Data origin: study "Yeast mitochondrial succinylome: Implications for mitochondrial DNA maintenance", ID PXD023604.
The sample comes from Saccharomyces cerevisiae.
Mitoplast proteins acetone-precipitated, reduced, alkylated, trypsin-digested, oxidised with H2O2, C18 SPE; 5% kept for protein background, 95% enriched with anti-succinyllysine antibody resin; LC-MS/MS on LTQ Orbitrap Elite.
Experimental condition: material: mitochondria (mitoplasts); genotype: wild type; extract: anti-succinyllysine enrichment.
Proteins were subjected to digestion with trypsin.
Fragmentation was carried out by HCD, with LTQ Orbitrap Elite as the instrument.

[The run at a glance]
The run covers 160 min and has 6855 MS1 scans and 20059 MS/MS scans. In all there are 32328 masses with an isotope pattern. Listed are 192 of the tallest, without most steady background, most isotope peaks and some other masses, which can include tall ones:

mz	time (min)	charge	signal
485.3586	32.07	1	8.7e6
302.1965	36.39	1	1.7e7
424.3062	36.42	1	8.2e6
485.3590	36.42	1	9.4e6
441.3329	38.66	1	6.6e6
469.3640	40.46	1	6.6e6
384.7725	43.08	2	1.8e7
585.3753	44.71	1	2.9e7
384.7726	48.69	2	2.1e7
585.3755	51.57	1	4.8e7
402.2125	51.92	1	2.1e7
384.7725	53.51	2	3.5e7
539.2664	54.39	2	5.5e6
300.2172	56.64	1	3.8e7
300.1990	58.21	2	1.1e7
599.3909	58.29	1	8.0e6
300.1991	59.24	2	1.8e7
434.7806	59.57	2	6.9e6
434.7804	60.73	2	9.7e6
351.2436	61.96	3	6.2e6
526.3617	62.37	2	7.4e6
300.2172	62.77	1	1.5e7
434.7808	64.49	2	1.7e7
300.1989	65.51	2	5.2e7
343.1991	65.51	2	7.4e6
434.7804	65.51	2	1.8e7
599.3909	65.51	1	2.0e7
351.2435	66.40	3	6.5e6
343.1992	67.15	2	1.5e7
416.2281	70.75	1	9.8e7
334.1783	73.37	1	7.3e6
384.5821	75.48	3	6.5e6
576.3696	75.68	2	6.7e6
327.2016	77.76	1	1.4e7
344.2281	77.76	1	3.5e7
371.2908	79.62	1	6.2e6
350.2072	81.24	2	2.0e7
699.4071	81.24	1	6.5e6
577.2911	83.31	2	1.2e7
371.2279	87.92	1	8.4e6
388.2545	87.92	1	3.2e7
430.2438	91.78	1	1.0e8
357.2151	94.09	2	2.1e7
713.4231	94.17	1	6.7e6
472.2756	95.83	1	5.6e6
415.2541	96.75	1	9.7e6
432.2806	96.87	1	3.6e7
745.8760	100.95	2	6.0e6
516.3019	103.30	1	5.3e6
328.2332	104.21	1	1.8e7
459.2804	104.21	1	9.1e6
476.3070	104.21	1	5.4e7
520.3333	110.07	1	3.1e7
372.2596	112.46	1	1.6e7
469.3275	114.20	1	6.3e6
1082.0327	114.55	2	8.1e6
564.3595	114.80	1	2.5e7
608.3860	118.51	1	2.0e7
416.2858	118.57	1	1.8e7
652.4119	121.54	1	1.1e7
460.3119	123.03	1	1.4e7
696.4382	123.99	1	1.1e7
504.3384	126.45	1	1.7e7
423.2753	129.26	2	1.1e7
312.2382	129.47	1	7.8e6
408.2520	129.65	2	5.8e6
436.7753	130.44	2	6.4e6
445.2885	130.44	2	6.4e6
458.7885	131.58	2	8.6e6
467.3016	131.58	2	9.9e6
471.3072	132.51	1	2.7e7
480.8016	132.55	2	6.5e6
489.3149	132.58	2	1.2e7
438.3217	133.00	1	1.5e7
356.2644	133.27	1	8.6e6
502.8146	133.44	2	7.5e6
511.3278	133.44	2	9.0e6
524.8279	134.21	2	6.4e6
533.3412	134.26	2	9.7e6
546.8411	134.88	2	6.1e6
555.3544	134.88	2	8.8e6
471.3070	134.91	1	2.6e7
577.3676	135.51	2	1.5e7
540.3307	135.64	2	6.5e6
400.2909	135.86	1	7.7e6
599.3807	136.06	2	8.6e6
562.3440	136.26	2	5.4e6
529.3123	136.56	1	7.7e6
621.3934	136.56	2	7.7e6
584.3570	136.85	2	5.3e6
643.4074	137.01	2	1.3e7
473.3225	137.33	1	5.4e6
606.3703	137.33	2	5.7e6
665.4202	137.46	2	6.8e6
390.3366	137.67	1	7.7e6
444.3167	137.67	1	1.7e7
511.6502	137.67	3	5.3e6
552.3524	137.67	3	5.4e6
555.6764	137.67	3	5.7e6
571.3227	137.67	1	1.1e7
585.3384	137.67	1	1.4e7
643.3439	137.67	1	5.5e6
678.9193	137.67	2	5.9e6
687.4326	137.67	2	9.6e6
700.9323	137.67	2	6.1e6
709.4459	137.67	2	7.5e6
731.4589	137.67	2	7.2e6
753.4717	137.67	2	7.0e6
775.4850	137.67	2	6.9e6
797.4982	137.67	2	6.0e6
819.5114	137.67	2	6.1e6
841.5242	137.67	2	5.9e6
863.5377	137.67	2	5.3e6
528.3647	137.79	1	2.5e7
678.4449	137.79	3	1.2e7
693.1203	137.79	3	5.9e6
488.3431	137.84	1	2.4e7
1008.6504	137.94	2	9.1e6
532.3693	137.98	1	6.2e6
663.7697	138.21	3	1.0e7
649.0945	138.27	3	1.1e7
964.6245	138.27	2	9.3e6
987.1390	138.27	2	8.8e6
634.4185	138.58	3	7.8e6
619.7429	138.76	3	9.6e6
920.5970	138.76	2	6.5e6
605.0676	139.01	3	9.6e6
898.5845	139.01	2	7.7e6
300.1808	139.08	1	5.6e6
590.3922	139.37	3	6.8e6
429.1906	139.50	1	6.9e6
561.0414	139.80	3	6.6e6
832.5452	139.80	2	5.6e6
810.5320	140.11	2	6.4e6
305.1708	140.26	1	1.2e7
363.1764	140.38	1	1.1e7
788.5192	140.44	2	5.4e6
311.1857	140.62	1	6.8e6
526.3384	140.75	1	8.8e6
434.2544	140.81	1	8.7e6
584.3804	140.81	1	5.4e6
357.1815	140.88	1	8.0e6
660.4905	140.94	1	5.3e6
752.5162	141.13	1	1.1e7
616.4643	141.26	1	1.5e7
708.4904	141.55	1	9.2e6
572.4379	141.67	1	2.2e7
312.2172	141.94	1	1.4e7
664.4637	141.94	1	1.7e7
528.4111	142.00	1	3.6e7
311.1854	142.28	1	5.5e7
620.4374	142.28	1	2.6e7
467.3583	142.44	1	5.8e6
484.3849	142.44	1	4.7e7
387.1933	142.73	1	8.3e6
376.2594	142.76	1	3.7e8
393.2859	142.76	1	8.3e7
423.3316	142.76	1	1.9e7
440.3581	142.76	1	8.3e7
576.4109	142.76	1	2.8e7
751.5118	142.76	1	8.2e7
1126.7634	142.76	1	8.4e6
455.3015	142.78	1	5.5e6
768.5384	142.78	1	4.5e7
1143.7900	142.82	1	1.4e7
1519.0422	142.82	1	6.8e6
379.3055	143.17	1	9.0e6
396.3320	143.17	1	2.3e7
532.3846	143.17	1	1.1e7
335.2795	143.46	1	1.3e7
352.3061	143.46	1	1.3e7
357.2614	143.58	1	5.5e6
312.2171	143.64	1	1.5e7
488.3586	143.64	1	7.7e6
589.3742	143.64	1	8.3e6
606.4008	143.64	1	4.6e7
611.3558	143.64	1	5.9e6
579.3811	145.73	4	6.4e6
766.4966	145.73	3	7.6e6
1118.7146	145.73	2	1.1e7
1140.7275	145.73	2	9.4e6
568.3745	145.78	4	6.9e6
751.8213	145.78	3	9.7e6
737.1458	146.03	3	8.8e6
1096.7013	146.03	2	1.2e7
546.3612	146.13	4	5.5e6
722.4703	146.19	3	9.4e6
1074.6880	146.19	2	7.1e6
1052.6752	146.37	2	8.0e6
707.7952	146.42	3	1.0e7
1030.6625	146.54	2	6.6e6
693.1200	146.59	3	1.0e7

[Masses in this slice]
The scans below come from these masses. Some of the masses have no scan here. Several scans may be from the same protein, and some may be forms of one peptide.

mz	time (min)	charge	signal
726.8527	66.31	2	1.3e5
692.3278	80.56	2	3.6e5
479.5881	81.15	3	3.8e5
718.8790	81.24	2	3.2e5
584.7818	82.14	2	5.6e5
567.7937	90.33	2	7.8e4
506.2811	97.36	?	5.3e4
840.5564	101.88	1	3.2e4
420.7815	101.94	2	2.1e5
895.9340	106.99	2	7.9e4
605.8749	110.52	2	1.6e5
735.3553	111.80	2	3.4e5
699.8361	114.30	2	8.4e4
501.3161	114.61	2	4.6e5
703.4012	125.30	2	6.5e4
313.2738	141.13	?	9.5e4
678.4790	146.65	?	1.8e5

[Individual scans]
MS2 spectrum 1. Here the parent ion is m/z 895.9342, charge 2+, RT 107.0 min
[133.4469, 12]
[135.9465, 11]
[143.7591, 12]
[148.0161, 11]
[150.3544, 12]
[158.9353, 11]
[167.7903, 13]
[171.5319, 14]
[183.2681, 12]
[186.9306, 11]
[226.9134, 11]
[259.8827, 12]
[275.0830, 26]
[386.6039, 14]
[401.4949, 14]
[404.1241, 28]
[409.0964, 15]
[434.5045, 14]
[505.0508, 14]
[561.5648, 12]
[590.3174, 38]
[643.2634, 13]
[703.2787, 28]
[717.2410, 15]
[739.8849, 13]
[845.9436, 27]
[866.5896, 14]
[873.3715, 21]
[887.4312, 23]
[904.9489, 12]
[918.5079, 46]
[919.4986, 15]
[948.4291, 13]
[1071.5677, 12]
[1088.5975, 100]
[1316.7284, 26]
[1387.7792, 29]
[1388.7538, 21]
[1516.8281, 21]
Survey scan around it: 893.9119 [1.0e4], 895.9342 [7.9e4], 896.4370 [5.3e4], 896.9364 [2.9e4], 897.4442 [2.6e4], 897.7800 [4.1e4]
Candidates, best first: {"NC[Carbamidomethyl]EAK[Succinyl]GLSQISNEIK": "90%"}
Source protein: Dihydrolipoyllysine-residue acetyltransferase component of pyruvate dehydrogenase complex, mitochondrial (LAT1, P12695)
Fragment annotation:
mz,ion
590.3174,y5
918.5079,y8 +SQI
1088.5975,y10 +GL
1316.7284,y11 +K[Succinyl]
275.0830,b2 +NC[Carbamidomethyl]
404.1241,b3 +E
703.2787,b5 +AK[Succinyl]
873.3715,b7 +GL
1071.5677,y10-NH3
887.4312,precursor-NH3++

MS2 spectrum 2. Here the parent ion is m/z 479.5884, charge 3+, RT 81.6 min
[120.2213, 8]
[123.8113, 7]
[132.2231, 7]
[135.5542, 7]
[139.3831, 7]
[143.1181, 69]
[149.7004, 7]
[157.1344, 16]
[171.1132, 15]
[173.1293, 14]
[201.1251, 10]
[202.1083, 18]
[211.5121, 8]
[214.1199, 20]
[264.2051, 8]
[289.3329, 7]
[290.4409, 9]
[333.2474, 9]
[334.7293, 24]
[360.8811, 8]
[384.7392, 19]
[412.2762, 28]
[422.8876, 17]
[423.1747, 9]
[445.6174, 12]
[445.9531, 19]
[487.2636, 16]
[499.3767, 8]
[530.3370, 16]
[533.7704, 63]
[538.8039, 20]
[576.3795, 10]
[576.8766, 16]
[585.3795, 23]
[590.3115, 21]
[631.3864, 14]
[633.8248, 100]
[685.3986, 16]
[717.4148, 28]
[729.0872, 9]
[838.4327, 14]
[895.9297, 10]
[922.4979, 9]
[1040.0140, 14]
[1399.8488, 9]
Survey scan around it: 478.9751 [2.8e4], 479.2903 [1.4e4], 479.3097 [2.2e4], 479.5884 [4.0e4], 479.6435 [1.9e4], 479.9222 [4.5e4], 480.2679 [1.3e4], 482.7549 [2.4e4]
Candidates, best first: {"GISLK[Succinyl]DVHGTGPR": "90%"}
Source protein: Dihydrolipoyllysine-residue acetyltransferase component of pyruvate dehydrogenase complex, mitochondrial (LAT1, P12695)
Fragment annotation:
mz,ion
487.2636,y5
533.7704,y9++
590.3115,y10++ +L
633.8248,y11++ +S
422.8876,y11+++
171.1132,b2 +GI
143.1181,a2

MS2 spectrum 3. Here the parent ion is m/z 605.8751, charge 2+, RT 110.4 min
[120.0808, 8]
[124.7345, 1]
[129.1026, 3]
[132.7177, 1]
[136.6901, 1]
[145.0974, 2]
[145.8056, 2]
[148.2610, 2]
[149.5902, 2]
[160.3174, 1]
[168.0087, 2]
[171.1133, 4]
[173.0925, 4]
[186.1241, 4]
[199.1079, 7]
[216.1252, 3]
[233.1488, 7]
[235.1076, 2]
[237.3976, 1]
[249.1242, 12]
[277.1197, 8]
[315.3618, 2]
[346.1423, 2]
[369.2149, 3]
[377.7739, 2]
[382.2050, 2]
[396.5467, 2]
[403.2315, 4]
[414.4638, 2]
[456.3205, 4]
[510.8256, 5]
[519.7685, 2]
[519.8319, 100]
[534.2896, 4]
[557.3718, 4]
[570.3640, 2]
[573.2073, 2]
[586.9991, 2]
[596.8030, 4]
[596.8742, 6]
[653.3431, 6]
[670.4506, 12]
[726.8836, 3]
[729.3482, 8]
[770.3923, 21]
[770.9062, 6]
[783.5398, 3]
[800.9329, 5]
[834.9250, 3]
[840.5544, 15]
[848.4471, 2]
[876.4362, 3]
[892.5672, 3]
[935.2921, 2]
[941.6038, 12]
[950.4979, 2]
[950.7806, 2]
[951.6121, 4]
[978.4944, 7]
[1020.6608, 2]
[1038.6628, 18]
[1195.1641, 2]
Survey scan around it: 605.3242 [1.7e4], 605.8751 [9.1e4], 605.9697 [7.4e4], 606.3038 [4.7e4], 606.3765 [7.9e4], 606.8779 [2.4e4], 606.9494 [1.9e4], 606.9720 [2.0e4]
Candidates, best first: {"ATPTGLLTPIVK": "99%"}
Source protein: Dihydrolipoyllysine-residue acetyltransferase component of pyruvate dehydrogenase complex, mitochondrial (LAT1, P12695)
Fragment annotation:
mz,ion
456.3205,y4
557.3718,y5 +T
670.4506,y6 +L
783.5398,y7 +L
840.5544,y8 +G
941.6038,y9 +T
1038.6628,y10 +P
519.8319,y10++
570.3640,y11++ +T
173.0925,b2 +AT
129.1026,y1-H2O
1020.6608,y10-H2O
510.8256,y10-H2O++
145.0974,a2
596.8742,precursor-H2O++
171.1133,int(GL)
199.1079,int(TP)
369.2149,int(PTGL)

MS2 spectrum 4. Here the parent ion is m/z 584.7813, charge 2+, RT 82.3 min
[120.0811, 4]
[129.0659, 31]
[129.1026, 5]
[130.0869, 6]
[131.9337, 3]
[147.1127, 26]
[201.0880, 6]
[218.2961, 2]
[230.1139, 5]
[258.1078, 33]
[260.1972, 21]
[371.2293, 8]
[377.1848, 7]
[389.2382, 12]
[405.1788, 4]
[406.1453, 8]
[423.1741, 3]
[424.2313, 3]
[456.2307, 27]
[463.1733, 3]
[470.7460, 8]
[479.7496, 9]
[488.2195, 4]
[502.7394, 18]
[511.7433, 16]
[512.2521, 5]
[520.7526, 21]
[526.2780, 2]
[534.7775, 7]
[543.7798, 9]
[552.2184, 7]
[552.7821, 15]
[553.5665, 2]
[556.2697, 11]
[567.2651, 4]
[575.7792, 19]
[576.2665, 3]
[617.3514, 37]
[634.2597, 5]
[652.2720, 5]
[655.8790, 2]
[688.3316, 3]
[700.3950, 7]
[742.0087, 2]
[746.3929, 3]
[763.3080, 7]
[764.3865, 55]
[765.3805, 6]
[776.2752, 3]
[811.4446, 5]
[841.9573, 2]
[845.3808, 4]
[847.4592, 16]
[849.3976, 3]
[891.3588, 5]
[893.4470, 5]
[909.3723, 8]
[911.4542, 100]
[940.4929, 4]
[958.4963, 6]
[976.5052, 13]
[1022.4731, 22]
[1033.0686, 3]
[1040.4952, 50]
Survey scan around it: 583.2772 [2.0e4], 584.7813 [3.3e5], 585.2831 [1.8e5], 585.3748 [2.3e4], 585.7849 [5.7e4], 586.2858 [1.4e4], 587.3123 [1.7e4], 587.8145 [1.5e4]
Candidates, best first: {"GAEFM[Oxidation]K[Succinyl]ELK": "99%"}
Source protein: Dihydrolipoyllysine-residue acetyltransferase component of pyruvate dehydrogenase complex, mitochondrial (LAT1, P12695)
Fragment annotation:
mz,ion
147.1127,y1 +K
260.1972,y2 +L
389.2382,y3 +E
617.3514,y4 +K[Succinyl]
764.3865,y5 +M[Oxidation]
911.4542,y6 +F
456.2307,y6++
1040.4952,y7 +E
520.7526,y7++
556.2697,y8++ +A
129.0659,b2 +GA
258.1078,b3 +E
405.1788,b4 +F
909.3723,b7 +M[Oxidation]K[Succinyl]E
129.1026,y1-H2O
130.0869,y1-NH3
371.2293,y3-H2O
847.4592,y6-CH4SO
893.4470,y6-H2O
424.2313,y6-CH4SO++
976.5052,y7-CH4SO
511.7433,y7-H2O++
891.3588,b7-H2O
230.1139,a3
377.1848,a4
552.7821,precursor-CH4SO++
575.7792,precursor-H2O++
576.2665,precursor-NH3++
201.0880,int(AE)
120.0811,imm(F)

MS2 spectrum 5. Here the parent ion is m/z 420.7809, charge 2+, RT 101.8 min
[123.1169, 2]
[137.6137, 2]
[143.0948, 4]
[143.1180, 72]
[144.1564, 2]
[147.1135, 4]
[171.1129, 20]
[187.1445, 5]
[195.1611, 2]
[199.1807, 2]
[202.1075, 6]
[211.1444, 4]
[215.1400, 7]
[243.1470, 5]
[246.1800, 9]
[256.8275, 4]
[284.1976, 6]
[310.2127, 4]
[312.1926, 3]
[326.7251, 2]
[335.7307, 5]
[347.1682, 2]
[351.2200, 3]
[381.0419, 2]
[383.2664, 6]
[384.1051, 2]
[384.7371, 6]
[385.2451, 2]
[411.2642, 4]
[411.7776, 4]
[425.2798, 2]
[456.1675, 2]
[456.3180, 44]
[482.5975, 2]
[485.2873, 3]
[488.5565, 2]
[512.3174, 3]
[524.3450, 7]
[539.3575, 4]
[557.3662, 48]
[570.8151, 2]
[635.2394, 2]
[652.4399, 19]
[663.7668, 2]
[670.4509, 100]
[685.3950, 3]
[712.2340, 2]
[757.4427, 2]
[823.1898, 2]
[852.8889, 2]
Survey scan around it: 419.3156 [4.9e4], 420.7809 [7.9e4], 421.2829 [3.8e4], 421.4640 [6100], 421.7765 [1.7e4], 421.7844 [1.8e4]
Relative to scan 3, the neutral mass is about 370.19 Da lighter. Shared peaks include scan 3's y4, y5 and y6.
Candidates, best first: {"GLLTPIVK": "98%"}
Source protein: Dihydrolipoyllysine-residue acetyltransferase component of pyruvate dehydrogenase complex, mitochondrial (LAT1, P12695)
Fragment annotation:
mz,ion
147.1135,y1 +K
246.1800,y2 +V
456.3180,y4 +PI
557.3662,y5 +T
670.4509,y6 +L
335.7307,y6++
171.1129,b2 +GL
284.1976,b3 +L
385.2451,b4 +T
539.3575,y5-H2O
652.4399,y6-H2O
326.7251,y6-H2O++
383.2664,y7-H2O++
143.1180,a2
411.7776,precursor-H2O++
187.1445,int(LT-CO)
211.1444,int(PI)
215.1400,int(LT)
310.2127,int(PIV)
312.1926,int(LTP)
411.2642,int(TPIV)
425.2798,int(LLTP)

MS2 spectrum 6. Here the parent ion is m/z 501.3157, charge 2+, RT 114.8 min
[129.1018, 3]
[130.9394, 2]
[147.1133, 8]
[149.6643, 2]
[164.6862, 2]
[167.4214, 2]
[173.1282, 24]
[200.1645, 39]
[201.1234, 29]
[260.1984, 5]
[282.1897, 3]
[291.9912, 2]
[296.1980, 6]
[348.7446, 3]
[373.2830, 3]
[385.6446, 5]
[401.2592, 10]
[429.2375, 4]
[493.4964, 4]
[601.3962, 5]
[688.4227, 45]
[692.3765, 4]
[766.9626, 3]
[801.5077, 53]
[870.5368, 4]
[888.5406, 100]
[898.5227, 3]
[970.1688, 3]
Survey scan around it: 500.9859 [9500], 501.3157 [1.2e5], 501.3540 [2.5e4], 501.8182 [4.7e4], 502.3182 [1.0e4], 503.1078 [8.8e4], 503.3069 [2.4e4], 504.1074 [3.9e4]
Candidates, best first: {"ISISK[Succinyl]LLK": "99%"}
Source protein: Dihydrolipoyllysine-residue acetyltransferase component of pyruvate dehydrogenase complex, mitochondrial (LAT1, P12695)
Fragment annotation:
mz,ion
147.1133,y1 +K
260.1984,y2 +L
373.2830,y3 +L
601.3962,y4 +K[Succinyl]
688.4227,y5 +S
801.5077,y6 +I
401.2592,y6++
888.5406,y7 +S
201.1234,b2 +IS
129.1018,y1-H2O
870.5368,y7-H2O
296.1980,b3-H2O
173.1282,a2
429.2375,int(ISK[Succinyl])

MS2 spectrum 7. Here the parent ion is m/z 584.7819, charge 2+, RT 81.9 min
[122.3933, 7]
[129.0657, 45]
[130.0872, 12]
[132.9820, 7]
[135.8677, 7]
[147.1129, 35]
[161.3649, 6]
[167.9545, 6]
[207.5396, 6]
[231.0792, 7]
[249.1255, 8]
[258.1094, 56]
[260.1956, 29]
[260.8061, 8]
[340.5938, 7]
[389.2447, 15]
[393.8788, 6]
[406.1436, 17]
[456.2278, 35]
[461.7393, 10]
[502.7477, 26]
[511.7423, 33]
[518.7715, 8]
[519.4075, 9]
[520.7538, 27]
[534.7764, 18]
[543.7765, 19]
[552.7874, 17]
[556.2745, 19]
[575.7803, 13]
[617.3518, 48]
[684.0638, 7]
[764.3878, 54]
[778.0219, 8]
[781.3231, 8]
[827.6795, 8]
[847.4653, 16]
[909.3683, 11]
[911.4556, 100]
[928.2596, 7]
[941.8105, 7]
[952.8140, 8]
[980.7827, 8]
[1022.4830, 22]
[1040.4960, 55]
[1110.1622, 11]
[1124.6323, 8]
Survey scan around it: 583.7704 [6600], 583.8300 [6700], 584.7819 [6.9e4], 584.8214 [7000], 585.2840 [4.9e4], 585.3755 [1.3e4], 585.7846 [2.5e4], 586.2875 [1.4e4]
Same precursor as scan 4 and at about the same time. Shared peaks include scan 4's y3, y4, y5, y6, y6++, y7, y7++ and y8++.
Candidates, best first: {"GAEFM[Oxidation]K[Succinyl]ELK": "99%"}
Source protein: Dihydrolipoyllysine-residue acetyltransferase component of pyruvate dehydrogenase complex, mitochondrial (LAT1, P12695)
Fragment annotation:
mz,ion
147.1129,y1 +K
260.1956,y2 +L
389.2447,y3 +E
617.3518,y4 +K[Succinyl]
764.3878,y5 +M[Oxidation]
911.4556,y6 +F
456.2278,y6++
1040.4960,y7 +E
520.7538,y7++
556.2745,y8++ +A
129.0657,b2 +GA
258.1094,b3 +E
909.3683,b7
130.0872,y1-NH3
1022.4830,y7-H2O
511.7423,y7-H2O++
552.7874,precursor-CH4SO++
575.7803,precursor-H2O++

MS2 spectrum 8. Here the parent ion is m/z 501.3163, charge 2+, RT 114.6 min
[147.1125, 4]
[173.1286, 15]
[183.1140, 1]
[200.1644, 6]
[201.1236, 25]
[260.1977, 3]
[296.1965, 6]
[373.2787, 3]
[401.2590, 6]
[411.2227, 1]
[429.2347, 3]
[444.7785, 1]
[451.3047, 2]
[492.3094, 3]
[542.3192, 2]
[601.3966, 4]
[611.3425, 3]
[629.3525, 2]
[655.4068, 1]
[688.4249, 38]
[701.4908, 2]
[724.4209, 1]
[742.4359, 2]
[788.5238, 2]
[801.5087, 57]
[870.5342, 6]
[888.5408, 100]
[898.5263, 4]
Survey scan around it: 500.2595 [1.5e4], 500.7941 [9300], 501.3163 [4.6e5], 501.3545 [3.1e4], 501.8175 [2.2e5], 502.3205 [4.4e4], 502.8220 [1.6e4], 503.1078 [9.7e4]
The same precursor as scan 6 and at about the same time. The peaks in common include scan 6's y1, y2, y3, y4, y5, y6, y6++ and y7.
Candidates, best first: {"ISISK[Succinyl]LLK": "99%"}
Source protein: Dihydrolipoyllysine-residue acetyltransferase component of pyruvate dehydrogenase complex, mitochondrial (LAT1, P12695)
Fragment annotation:
mz,ion
147.1125,y1 +K
260.1977,y2 +L
373.2787,y3 +L
601.3966,y4 +K[Succinyl]
688.4249,y5 +S
801.5087,y6 +I
401.2590,y6++
888.5408,y7 +S
444.7785,y7++
201.1236,b2 +IS
629.3525,b5 +ISK[Succinyl]
742.4359,b6 +L
870.5342,y7-H2O
183.1140,b2-H2O
296.1965,b3-H2O
611.3425,b5-H2O
724.4209,b6-H2O
173.1286,a2
492.3094,precursor-H2O++
411.2227,int(ISK[Succinyl]-H2O)
429.2347,int(ISK[Succinyl])
542.3192,int(ISK[Succinyl]L)

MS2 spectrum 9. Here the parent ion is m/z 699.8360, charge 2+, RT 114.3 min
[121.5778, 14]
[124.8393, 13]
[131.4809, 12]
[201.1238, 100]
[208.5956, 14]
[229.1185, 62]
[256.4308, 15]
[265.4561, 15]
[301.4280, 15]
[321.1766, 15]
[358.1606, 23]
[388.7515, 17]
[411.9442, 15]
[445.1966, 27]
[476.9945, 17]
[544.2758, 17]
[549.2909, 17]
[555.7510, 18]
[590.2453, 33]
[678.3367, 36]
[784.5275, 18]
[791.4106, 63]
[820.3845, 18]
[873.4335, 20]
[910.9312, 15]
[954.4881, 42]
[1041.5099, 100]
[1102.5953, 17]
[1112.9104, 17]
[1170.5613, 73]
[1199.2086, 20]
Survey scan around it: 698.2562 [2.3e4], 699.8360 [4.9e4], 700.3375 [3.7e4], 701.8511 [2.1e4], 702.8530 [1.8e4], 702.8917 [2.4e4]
Candidates, best first: {"DIESYLEK[Succinyl]SSK": "90%"}
Source protein: Dihydrolipoyllysine-residue acetyltransferase component of pyruvate dehydrogenase complex, mitochondrial (LAT1, P12695)
Fragment annotation:
mz,ion
321.1766,y3 +SSK
549.2909,y4 +K[Succinyl]
678.3367,y5 +E
791.4106,y6 +L
954.4881,y7 +Y
1041.5099,y8 +S
1170.5613,y9 +E
229.1185,b2 +DI
358.1606,b3 +E
445.1966,b4 +S
590.2453,b5-H2O
201.1238,a2

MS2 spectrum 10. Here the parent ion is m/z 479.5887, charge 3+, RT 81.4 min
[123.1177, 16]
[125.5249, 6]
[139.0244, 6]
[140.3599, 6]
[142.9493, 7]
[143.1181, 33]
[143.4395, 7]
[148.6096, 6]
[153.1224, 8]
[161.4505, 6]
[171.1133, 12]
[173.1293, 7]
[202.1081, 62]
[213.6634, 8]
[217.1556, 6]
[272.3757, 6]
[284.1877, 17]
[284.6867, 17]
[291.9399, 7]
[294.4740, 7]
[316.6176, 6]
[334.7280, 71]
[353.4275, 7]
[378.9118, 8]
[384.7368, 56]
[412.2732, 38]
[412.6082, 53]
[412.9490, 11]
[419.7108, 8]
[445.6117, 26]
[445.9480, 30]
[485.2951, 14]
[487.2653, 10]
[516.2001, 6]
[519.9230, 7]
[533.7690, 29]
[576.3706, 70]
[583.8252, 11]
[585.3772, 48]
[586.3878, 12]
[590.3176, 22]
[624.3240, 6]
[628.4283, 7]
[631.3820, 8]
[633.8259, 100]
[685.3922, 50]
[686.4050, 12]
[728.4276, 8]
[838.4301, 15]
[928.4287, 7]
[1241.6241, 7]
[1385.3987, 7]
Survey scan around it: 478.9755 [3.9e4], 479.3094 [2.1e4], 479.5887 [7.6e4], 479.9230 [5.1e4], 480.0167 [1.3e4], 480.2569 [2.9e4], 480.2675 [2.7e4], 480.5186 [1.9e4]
The same precursor as scan 2 and at about the same time. The peaks in common include that scan's b2, y5, y9++, y10++ and y11++.
Candidates, best first: {"GISLK[Succinyl]DVHGTGPR": "99%"}
Source protein: Dihydrolipoyllysine-residue acetyltransferase component of pyruvate dehydrogenase complex, mitochondrial (LAT1, P12695)
Fragment annotation:
mz,ion
487.2653,y5
624.3240,y6 +H
838.4301,y8 +DV
419.7108,y8++
533.7690,y9++ +K[Succinyl]
590.3176,y10++ +L
633.8259,y11++ +S
171.1133,b2 +GI
143.1181,a2

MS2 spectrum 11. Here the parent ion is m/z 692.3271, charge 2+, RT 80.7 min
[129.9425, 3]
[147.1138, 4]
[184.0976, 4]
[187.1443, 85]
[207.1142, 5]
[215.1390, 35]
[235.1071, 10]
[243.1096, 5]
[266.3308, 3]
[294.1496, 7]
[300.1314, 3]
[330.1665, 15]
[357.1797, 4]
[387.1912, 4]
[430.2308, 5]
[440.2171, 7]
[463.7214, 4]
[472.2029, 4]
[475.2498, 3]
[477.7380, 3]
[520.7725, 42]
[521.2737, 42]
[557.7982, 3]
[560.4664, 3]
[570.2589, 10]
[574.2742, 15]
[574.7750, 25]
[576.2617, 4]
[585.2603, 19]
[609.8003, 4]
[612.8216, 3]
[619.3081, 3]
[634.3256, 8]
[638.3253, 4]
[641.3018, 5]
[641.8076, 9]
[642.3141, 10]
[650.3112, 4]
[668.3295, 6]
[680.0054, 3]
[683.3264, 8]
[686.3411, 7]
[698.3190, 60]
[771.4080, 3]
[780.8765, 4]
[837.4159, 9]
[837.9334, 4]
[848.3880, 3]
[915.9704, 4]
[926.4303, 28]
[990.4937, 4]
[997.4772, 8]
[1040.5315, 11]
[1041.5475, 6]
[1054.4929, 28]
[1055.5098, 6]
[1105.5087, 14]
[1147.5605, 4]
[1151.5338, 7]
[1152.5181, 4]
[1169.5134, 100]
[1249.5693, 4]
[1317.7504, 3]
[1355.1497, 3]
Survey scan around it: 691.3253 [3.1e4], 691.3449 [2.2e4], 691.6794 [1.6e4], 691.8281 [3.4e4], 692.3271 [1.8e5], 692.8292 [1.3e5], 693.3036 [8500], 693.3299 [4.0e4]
Candidates, best first: {"TIDGAK[Succinyl]GAEFM[Oxidation]K": "99%"}
Source protein: Dihydrolipoyllysine-residue acetyltransferase component of pyruvate dehydrogenase complex, mitochondrial (LAT1, P12695)
Fragment annotation:
mz,ion
147.1138,y1 +K
294.1496,y2 +M[Oxidation]
570.2589,y4 +EF
641.3018,y5 +A
698.3190,y6 +G
926.4303,y7 +K[Succinyl]
463.7214,y7++
997.4772,y8 +A
1054.4929,y9 +G
1169.5134,y10 +D
585.2603,y10++
641.8076,y11++ +I
215.1390,b2 +TI
330.1665,b3 +D
387.1912,b4 +G
686.3411,b6 +AK[Succinyl]
634.3256,y6-CH4SO
990.4937,y9-CH4SO
576.2617,y10-H2O++
440.2171,b5-H2O
668.3295,b6-H2O
187.1443,a2
683.3264,precursor-H2O++
357.1797,int(GAK[Succinyl])
472.2029,int(DGAK[Succinyl])
642.3141,y11++ iso1

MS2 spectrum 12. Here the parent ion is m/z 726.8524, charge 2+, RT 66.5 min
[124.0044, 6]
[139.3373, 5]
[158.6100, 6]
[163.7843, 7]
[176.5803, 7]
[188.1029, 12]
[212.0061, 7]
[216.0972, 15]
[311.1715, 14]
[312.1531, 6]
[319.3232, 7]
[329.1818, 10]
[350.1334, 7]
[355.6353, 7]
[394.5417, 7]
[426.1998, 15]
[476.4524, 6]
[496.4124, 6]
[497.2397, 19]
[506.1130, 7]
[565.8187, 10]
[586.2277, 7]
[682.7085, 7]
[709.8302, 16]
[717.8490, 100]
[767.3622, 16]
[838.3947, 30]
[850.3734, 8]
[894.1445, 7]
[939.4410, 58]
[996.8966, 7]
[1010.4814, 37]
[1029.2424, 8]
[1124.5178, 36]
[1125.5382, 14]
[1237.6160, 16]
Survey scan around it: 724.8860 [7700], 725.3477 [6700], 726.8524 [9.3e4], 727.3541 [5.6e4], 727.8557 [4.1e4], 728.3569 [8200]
Candidates, best first: {"QSLNATANDK[Succinyl]YK": "50%", "QSLNATANDKYK[Succinyl]": "50%"}
The site of the modification is ambiguous.
Source protein: Dihydrolipoyllysine-residue acetyltransferase component of pyruvate dehydrogenase complex, mitochondrial (LAT1, P12695)
Fragment annotation (first sequence):
mz,ion
767.3622,y5
838.3947,y6 +A
939.4410,y7 +T
1010.4814,y8 +A
1124.5178,y9 +N
1237.6160,y10 +L
216.0972,b2 +QS
329.1818,b3 +L
311.1715,b3-H2O
312.1531,b3-NH3
426.1998,b4-NH3
497.2397,b5-NH3
1125.5382,b10-H2O
188.1029,a2
717.8490,precursor-H2O++

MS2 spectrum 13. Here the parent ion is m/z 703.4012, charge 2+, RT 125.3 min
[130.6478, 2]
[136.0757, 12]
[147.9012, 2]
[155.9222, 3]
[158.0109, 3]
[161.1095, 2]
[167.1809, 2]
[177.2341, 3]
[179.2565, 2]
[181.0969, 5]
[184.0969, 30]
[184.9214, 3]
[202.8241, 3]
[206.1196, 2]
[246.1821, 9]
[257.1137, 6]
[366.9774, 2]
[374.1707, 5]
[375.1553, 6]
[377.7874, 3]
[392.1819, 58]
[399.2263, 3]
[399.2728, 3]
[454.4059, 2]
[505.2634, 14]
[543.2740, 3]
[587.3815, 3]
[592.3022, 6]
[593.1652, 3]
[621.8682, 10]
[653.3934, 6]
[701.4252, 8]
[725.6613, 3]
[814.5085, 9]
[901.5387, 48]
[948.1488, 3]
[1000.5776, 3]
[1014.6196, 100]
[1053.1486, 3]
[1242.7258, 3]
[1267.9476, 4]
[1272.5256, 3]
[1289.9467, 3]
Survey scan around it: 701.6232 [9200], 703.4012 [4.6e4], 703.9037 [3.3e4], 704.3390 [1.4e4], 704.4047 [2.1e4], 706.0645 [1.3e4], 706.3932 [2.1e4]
Candidates, best first: {"YK[Succinyl]LSINDLLVK": "99%"}
Source protein: Dihydrolipoyllysine-residue acetyltransferase component of pyruvate dehydrogenase complex, mitochondrial (LAT1, P12695)
Fragment annotation:
mz,ion
246.1821,y2 +VK
587.3815,y5 +DLL
701.4252,y6 +N
814.5085,y7 +I
901.5387,y8 +S
1014.6196,y9 +L
1242.7258,y10 +K[Succinyl]
621.8682,y10++
392.1819,b2 +YK[Succinyl]
505.2634,b3 +L
592.3022,b4 +S
374.1707,b2-H2O
375.1553,b2-NH3
136.0757,imm(Y)

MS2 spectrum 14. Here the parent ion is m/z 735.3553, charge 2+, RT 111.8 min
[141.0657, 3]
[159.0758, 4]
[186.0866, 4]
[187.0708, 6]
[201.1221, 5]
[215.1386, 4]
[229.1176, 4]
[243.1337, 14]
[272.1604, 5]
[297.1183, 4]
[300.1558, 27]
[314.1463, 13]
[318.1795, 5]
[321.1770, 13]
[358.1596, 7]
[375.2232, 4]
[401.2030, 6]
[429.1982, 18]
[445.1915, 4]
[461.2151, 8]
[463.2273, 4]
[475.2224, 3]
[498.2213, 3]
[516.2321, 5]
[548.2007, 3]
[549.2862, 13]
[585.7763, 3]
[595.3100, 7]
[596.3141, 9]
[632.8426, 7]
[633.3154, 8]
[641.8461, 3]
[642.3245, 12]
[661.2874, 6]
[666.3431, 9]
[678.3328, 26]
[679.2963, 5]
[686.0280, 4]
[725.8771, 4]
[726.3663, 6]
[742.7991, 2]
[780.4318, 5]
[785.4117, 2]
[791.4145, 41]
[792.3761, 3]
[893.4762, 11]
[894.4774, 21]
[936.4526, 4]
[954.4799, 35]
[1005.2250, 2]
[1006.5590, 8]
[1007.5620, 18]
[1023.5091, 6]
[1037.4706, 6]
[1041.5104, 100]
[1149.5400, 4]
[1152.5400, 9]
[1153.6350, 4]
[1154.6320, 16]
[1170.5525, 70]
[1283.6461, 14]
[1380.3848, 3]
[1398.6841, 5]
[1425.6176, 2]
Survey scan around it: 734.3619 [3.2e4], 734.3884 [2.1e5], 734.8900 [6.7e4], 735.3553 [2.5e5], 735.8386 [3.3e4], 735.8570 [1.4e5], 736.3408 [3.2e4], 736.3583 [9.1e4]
Compared with scan 9, this peptide measures about 71.04 Da heavier. Shared peaks include that scan's y3, y4, y5, y6, y7, y8 and y9. Shifted by that mass: that scan's b2 to 300.1558 (b3 here), b3 to 429.1982 (b4 here), b4 to 516.2321 (b5 here).
Candidates, best first: {"ADIESYLEK[Succinyl]SSK": "95%"}
Source protein: Dihydrolipoyllysine-residue acetyltransferase component of pyruvate dehydrogenase complex, mitochondrial (LAT1, P12695)
Fragment annotation:
mz,ion
321.1770,y3 +SSK
549.2862,y4 +K[Succinyl]
678.3328,y5 +E
791.4145,y6 +L
954.4799,y7 +Y
1041.5104,y8 +S
1170.5525,y9 +E
585.7763,y9++
1283.6461,y10 +I
642.3245,y10++
1398.6841,y11 +D
187.0708,b2 +AD
300.1558,b3 +I
429.1982,b4 +E
516.2321,b5 +S
679.2963,b6 +Y
792.3761,b7 +L
1149.5400,b9 +EK[Succinyl]
936.4526,y7-H2O
1023.5091,y8-H2O
1152.5400,y9-H2O
633.3154,y10-H2O++
498.2213,b5-H2O
661.2874,b6-H2O
159.0758,a2
272.1604,a3
401.2030,a4
201.1221,int(DI-CO)
215.1386,int(IE-CO)
229.1176,int(DI)
243.1337,int(IE)
358.1596,int(EK[Succinyl])
445.1915,int(EK[Succinyl]S)

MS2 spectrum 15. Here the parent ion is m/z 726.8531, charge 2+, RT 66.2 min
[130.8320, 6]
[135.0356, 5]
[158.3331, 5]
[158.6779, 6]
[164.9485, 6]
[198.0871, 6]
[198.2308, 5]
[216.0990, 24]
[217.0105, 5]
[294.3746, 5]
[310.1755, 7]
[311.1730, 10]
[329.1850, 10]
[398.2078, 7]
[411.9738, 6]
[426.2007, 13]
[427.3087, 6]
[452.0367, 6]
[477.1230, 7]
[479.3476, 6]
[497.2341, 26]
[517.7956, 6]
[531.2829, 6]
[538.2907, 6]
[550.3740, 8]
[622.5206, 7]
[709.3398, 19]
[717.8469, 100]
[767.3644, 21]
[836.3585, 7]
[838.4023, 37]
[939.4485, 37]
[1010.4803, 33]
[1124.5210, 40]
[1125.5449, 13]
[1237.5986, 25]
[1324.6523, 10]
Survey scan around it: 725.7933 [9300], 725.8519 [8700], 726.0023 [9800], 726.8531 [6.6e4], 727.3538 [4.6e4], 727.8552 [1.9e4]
Candidates, best first: {"QSLNATANDK[Succinyl]YK": "90%", "QSLNATANDKYK[Succinyl]": "5%"}
The site of the modification is ambiguous.
Source protein: Dihydrolipoyllysine-residue acetyltransferase component of pyruvate dehydrogenase complex, mitochondrial (LAT1, P12695)
Fragment annotation (first sequence):
mz,ion
310.1755,y2 +YK
538.2907,y3 +K[Succinyl]
767.3644,y5 +ND
838.4023,y6 +A
939.4485,y7 +T
1010.4803,y8 +A
1124.5210,y9 +N
1237.5986,y10 +L
1324.6523,y11 +S
216.0990,b2 +QS
329.1850,b3 +L
198.0871,b2-H2O
311.1730,b3-H2O
426.2007,b4-NH3
497.2341,b5-NH3
1125.5449,b10-H2O
717.8469,precursor-H2O++

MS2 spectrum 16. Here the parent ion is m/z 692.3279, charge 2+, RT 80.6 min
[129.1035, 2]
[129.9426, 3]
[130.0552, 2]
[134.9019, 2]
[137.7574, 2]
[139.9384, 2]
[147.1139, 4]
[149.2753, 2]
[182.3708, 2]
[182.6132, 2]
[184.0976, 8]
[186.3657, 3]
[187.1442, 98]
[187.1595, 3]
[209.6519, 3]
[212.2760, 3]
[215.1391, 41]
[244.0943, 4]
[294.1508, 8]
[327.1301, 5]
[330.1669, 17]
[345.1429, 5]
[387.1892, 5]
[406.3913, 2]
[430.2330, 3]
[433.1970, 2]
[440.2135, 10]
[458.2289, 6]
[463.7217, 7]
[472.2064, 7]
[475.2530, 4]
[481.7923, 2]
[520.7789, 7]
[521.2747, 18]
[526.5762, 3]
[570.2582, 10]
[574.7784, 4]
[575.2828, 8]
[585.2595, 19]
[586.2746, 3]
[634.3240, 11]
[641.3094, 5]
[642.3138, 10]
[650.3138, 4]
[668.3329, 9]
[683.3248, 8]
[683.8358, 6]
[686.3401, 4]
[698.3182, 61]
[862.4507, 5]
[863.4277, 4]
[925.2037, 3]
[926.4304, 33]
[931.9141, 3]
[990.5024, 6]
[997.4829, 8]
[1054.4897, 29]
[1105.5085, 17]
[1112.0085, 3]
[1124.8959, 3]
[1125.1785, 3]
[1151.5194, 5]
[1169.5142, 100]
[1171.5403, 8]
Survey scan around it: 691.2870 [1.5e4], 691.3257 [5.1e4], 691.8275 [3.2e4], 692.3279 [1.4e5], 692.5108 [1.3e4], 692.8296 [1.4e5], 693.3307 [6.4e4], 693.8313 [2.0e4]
The same precursor as scan 11 and at about the same time. Recurring here: that scan's y4, y6, y7, y7++, y8, y9, y10 and y10++.
Candidates, best first: {"TIDGAK[Succinyl]GAEFM[Oxidation]K": "99%"}
Source protein: Dihydrolipoyllysine-residue acetyltransferase component of pyruvate dehydrogenase complex, mitochondrial (LAT1, P12695)
Fragment annotation:
mz,ion
147.1139,y1 +K
294.1508,y2 +M[Oxidation]
570.2582,y4 +EF
698.3182,y6 +GA
926.4304,y7 +K[Succinyl]
463.7217,y7++
997.4829,y8 +A
1054.4897,y9 +G
1169.5142,y10 +D
585.2595,y10++
215.1391,b2 +TI
330.1669,b3 +D
387.1892,b4 +G
458.2289,b5 +A
686.3401,b6 +K[Succinyl]
129.1035,y1-H2O
634.3240,y6-CH4SO
1151.5194,y10-H2O
440.2135,b5-H2O
668.3329,b6-H2O
187.1442,a2
430.2330,a5
683.3248,precursor-H2O++
244.0943,int(DGA)
472.2064,int(DGAK[Succinyl])

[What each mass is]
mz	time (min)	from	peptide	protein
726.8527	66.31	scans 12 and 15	QSLNATANDK[Succinyl]YK (site uncertain)	LAT1
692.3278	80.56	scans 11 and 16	TIDGAK[Succinyl]GAEFM[Oxidation]K	LAT1
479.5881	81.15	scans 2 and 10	GISLK[Succinyl]DVHGTGPR	LAT1
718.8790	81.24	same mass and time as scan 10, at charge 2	GISLK[Succinyl]DVHGTGPR	LAT1
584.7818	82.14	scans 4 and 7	GAEFM[Oxidation]K[Succinyl]ELK	LAT1
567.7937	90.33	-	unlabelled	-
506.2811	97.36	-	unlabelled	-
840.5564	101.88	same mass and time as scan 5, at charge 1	GLLTPIVK	LAT1
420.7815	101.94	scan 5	GLLTPIVK	LAT1
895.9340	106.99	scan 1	NC[Carbamidomethyl]EAK[Succinyl]GLSQISNEIK	LAT1
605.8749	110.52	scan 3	ATPTGLLTPIVK	LAT1
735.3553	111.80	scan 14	ADIESYLEK[Succinyl]SSK	LAT1
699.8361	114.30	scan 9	DIESYLEK[Succinyl]SSK	LAT1
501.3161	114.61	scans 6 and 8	ISISK[Succinyl]LLK	LAT1
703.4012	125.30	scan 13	YK[Succinyl]LSINDLLVK	LAT1
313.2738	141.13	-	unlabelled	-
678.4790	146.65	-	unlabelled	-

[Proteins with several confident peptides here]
- Scans 1, 2, 3, 4, 5, 6, 7, 8, 9, 10, 11, 12, 13, 14, 15 and 16: 11 peptides of Dihydrolipoyllysine-residue acetyltransferase component of pyruvate dehydrogenase complex, mitochondrial (LAT1, P12695). These scans cover residues 188-200, 206-217, 283-290, 293-313, 349-375 and 457-471 of its 482 residues.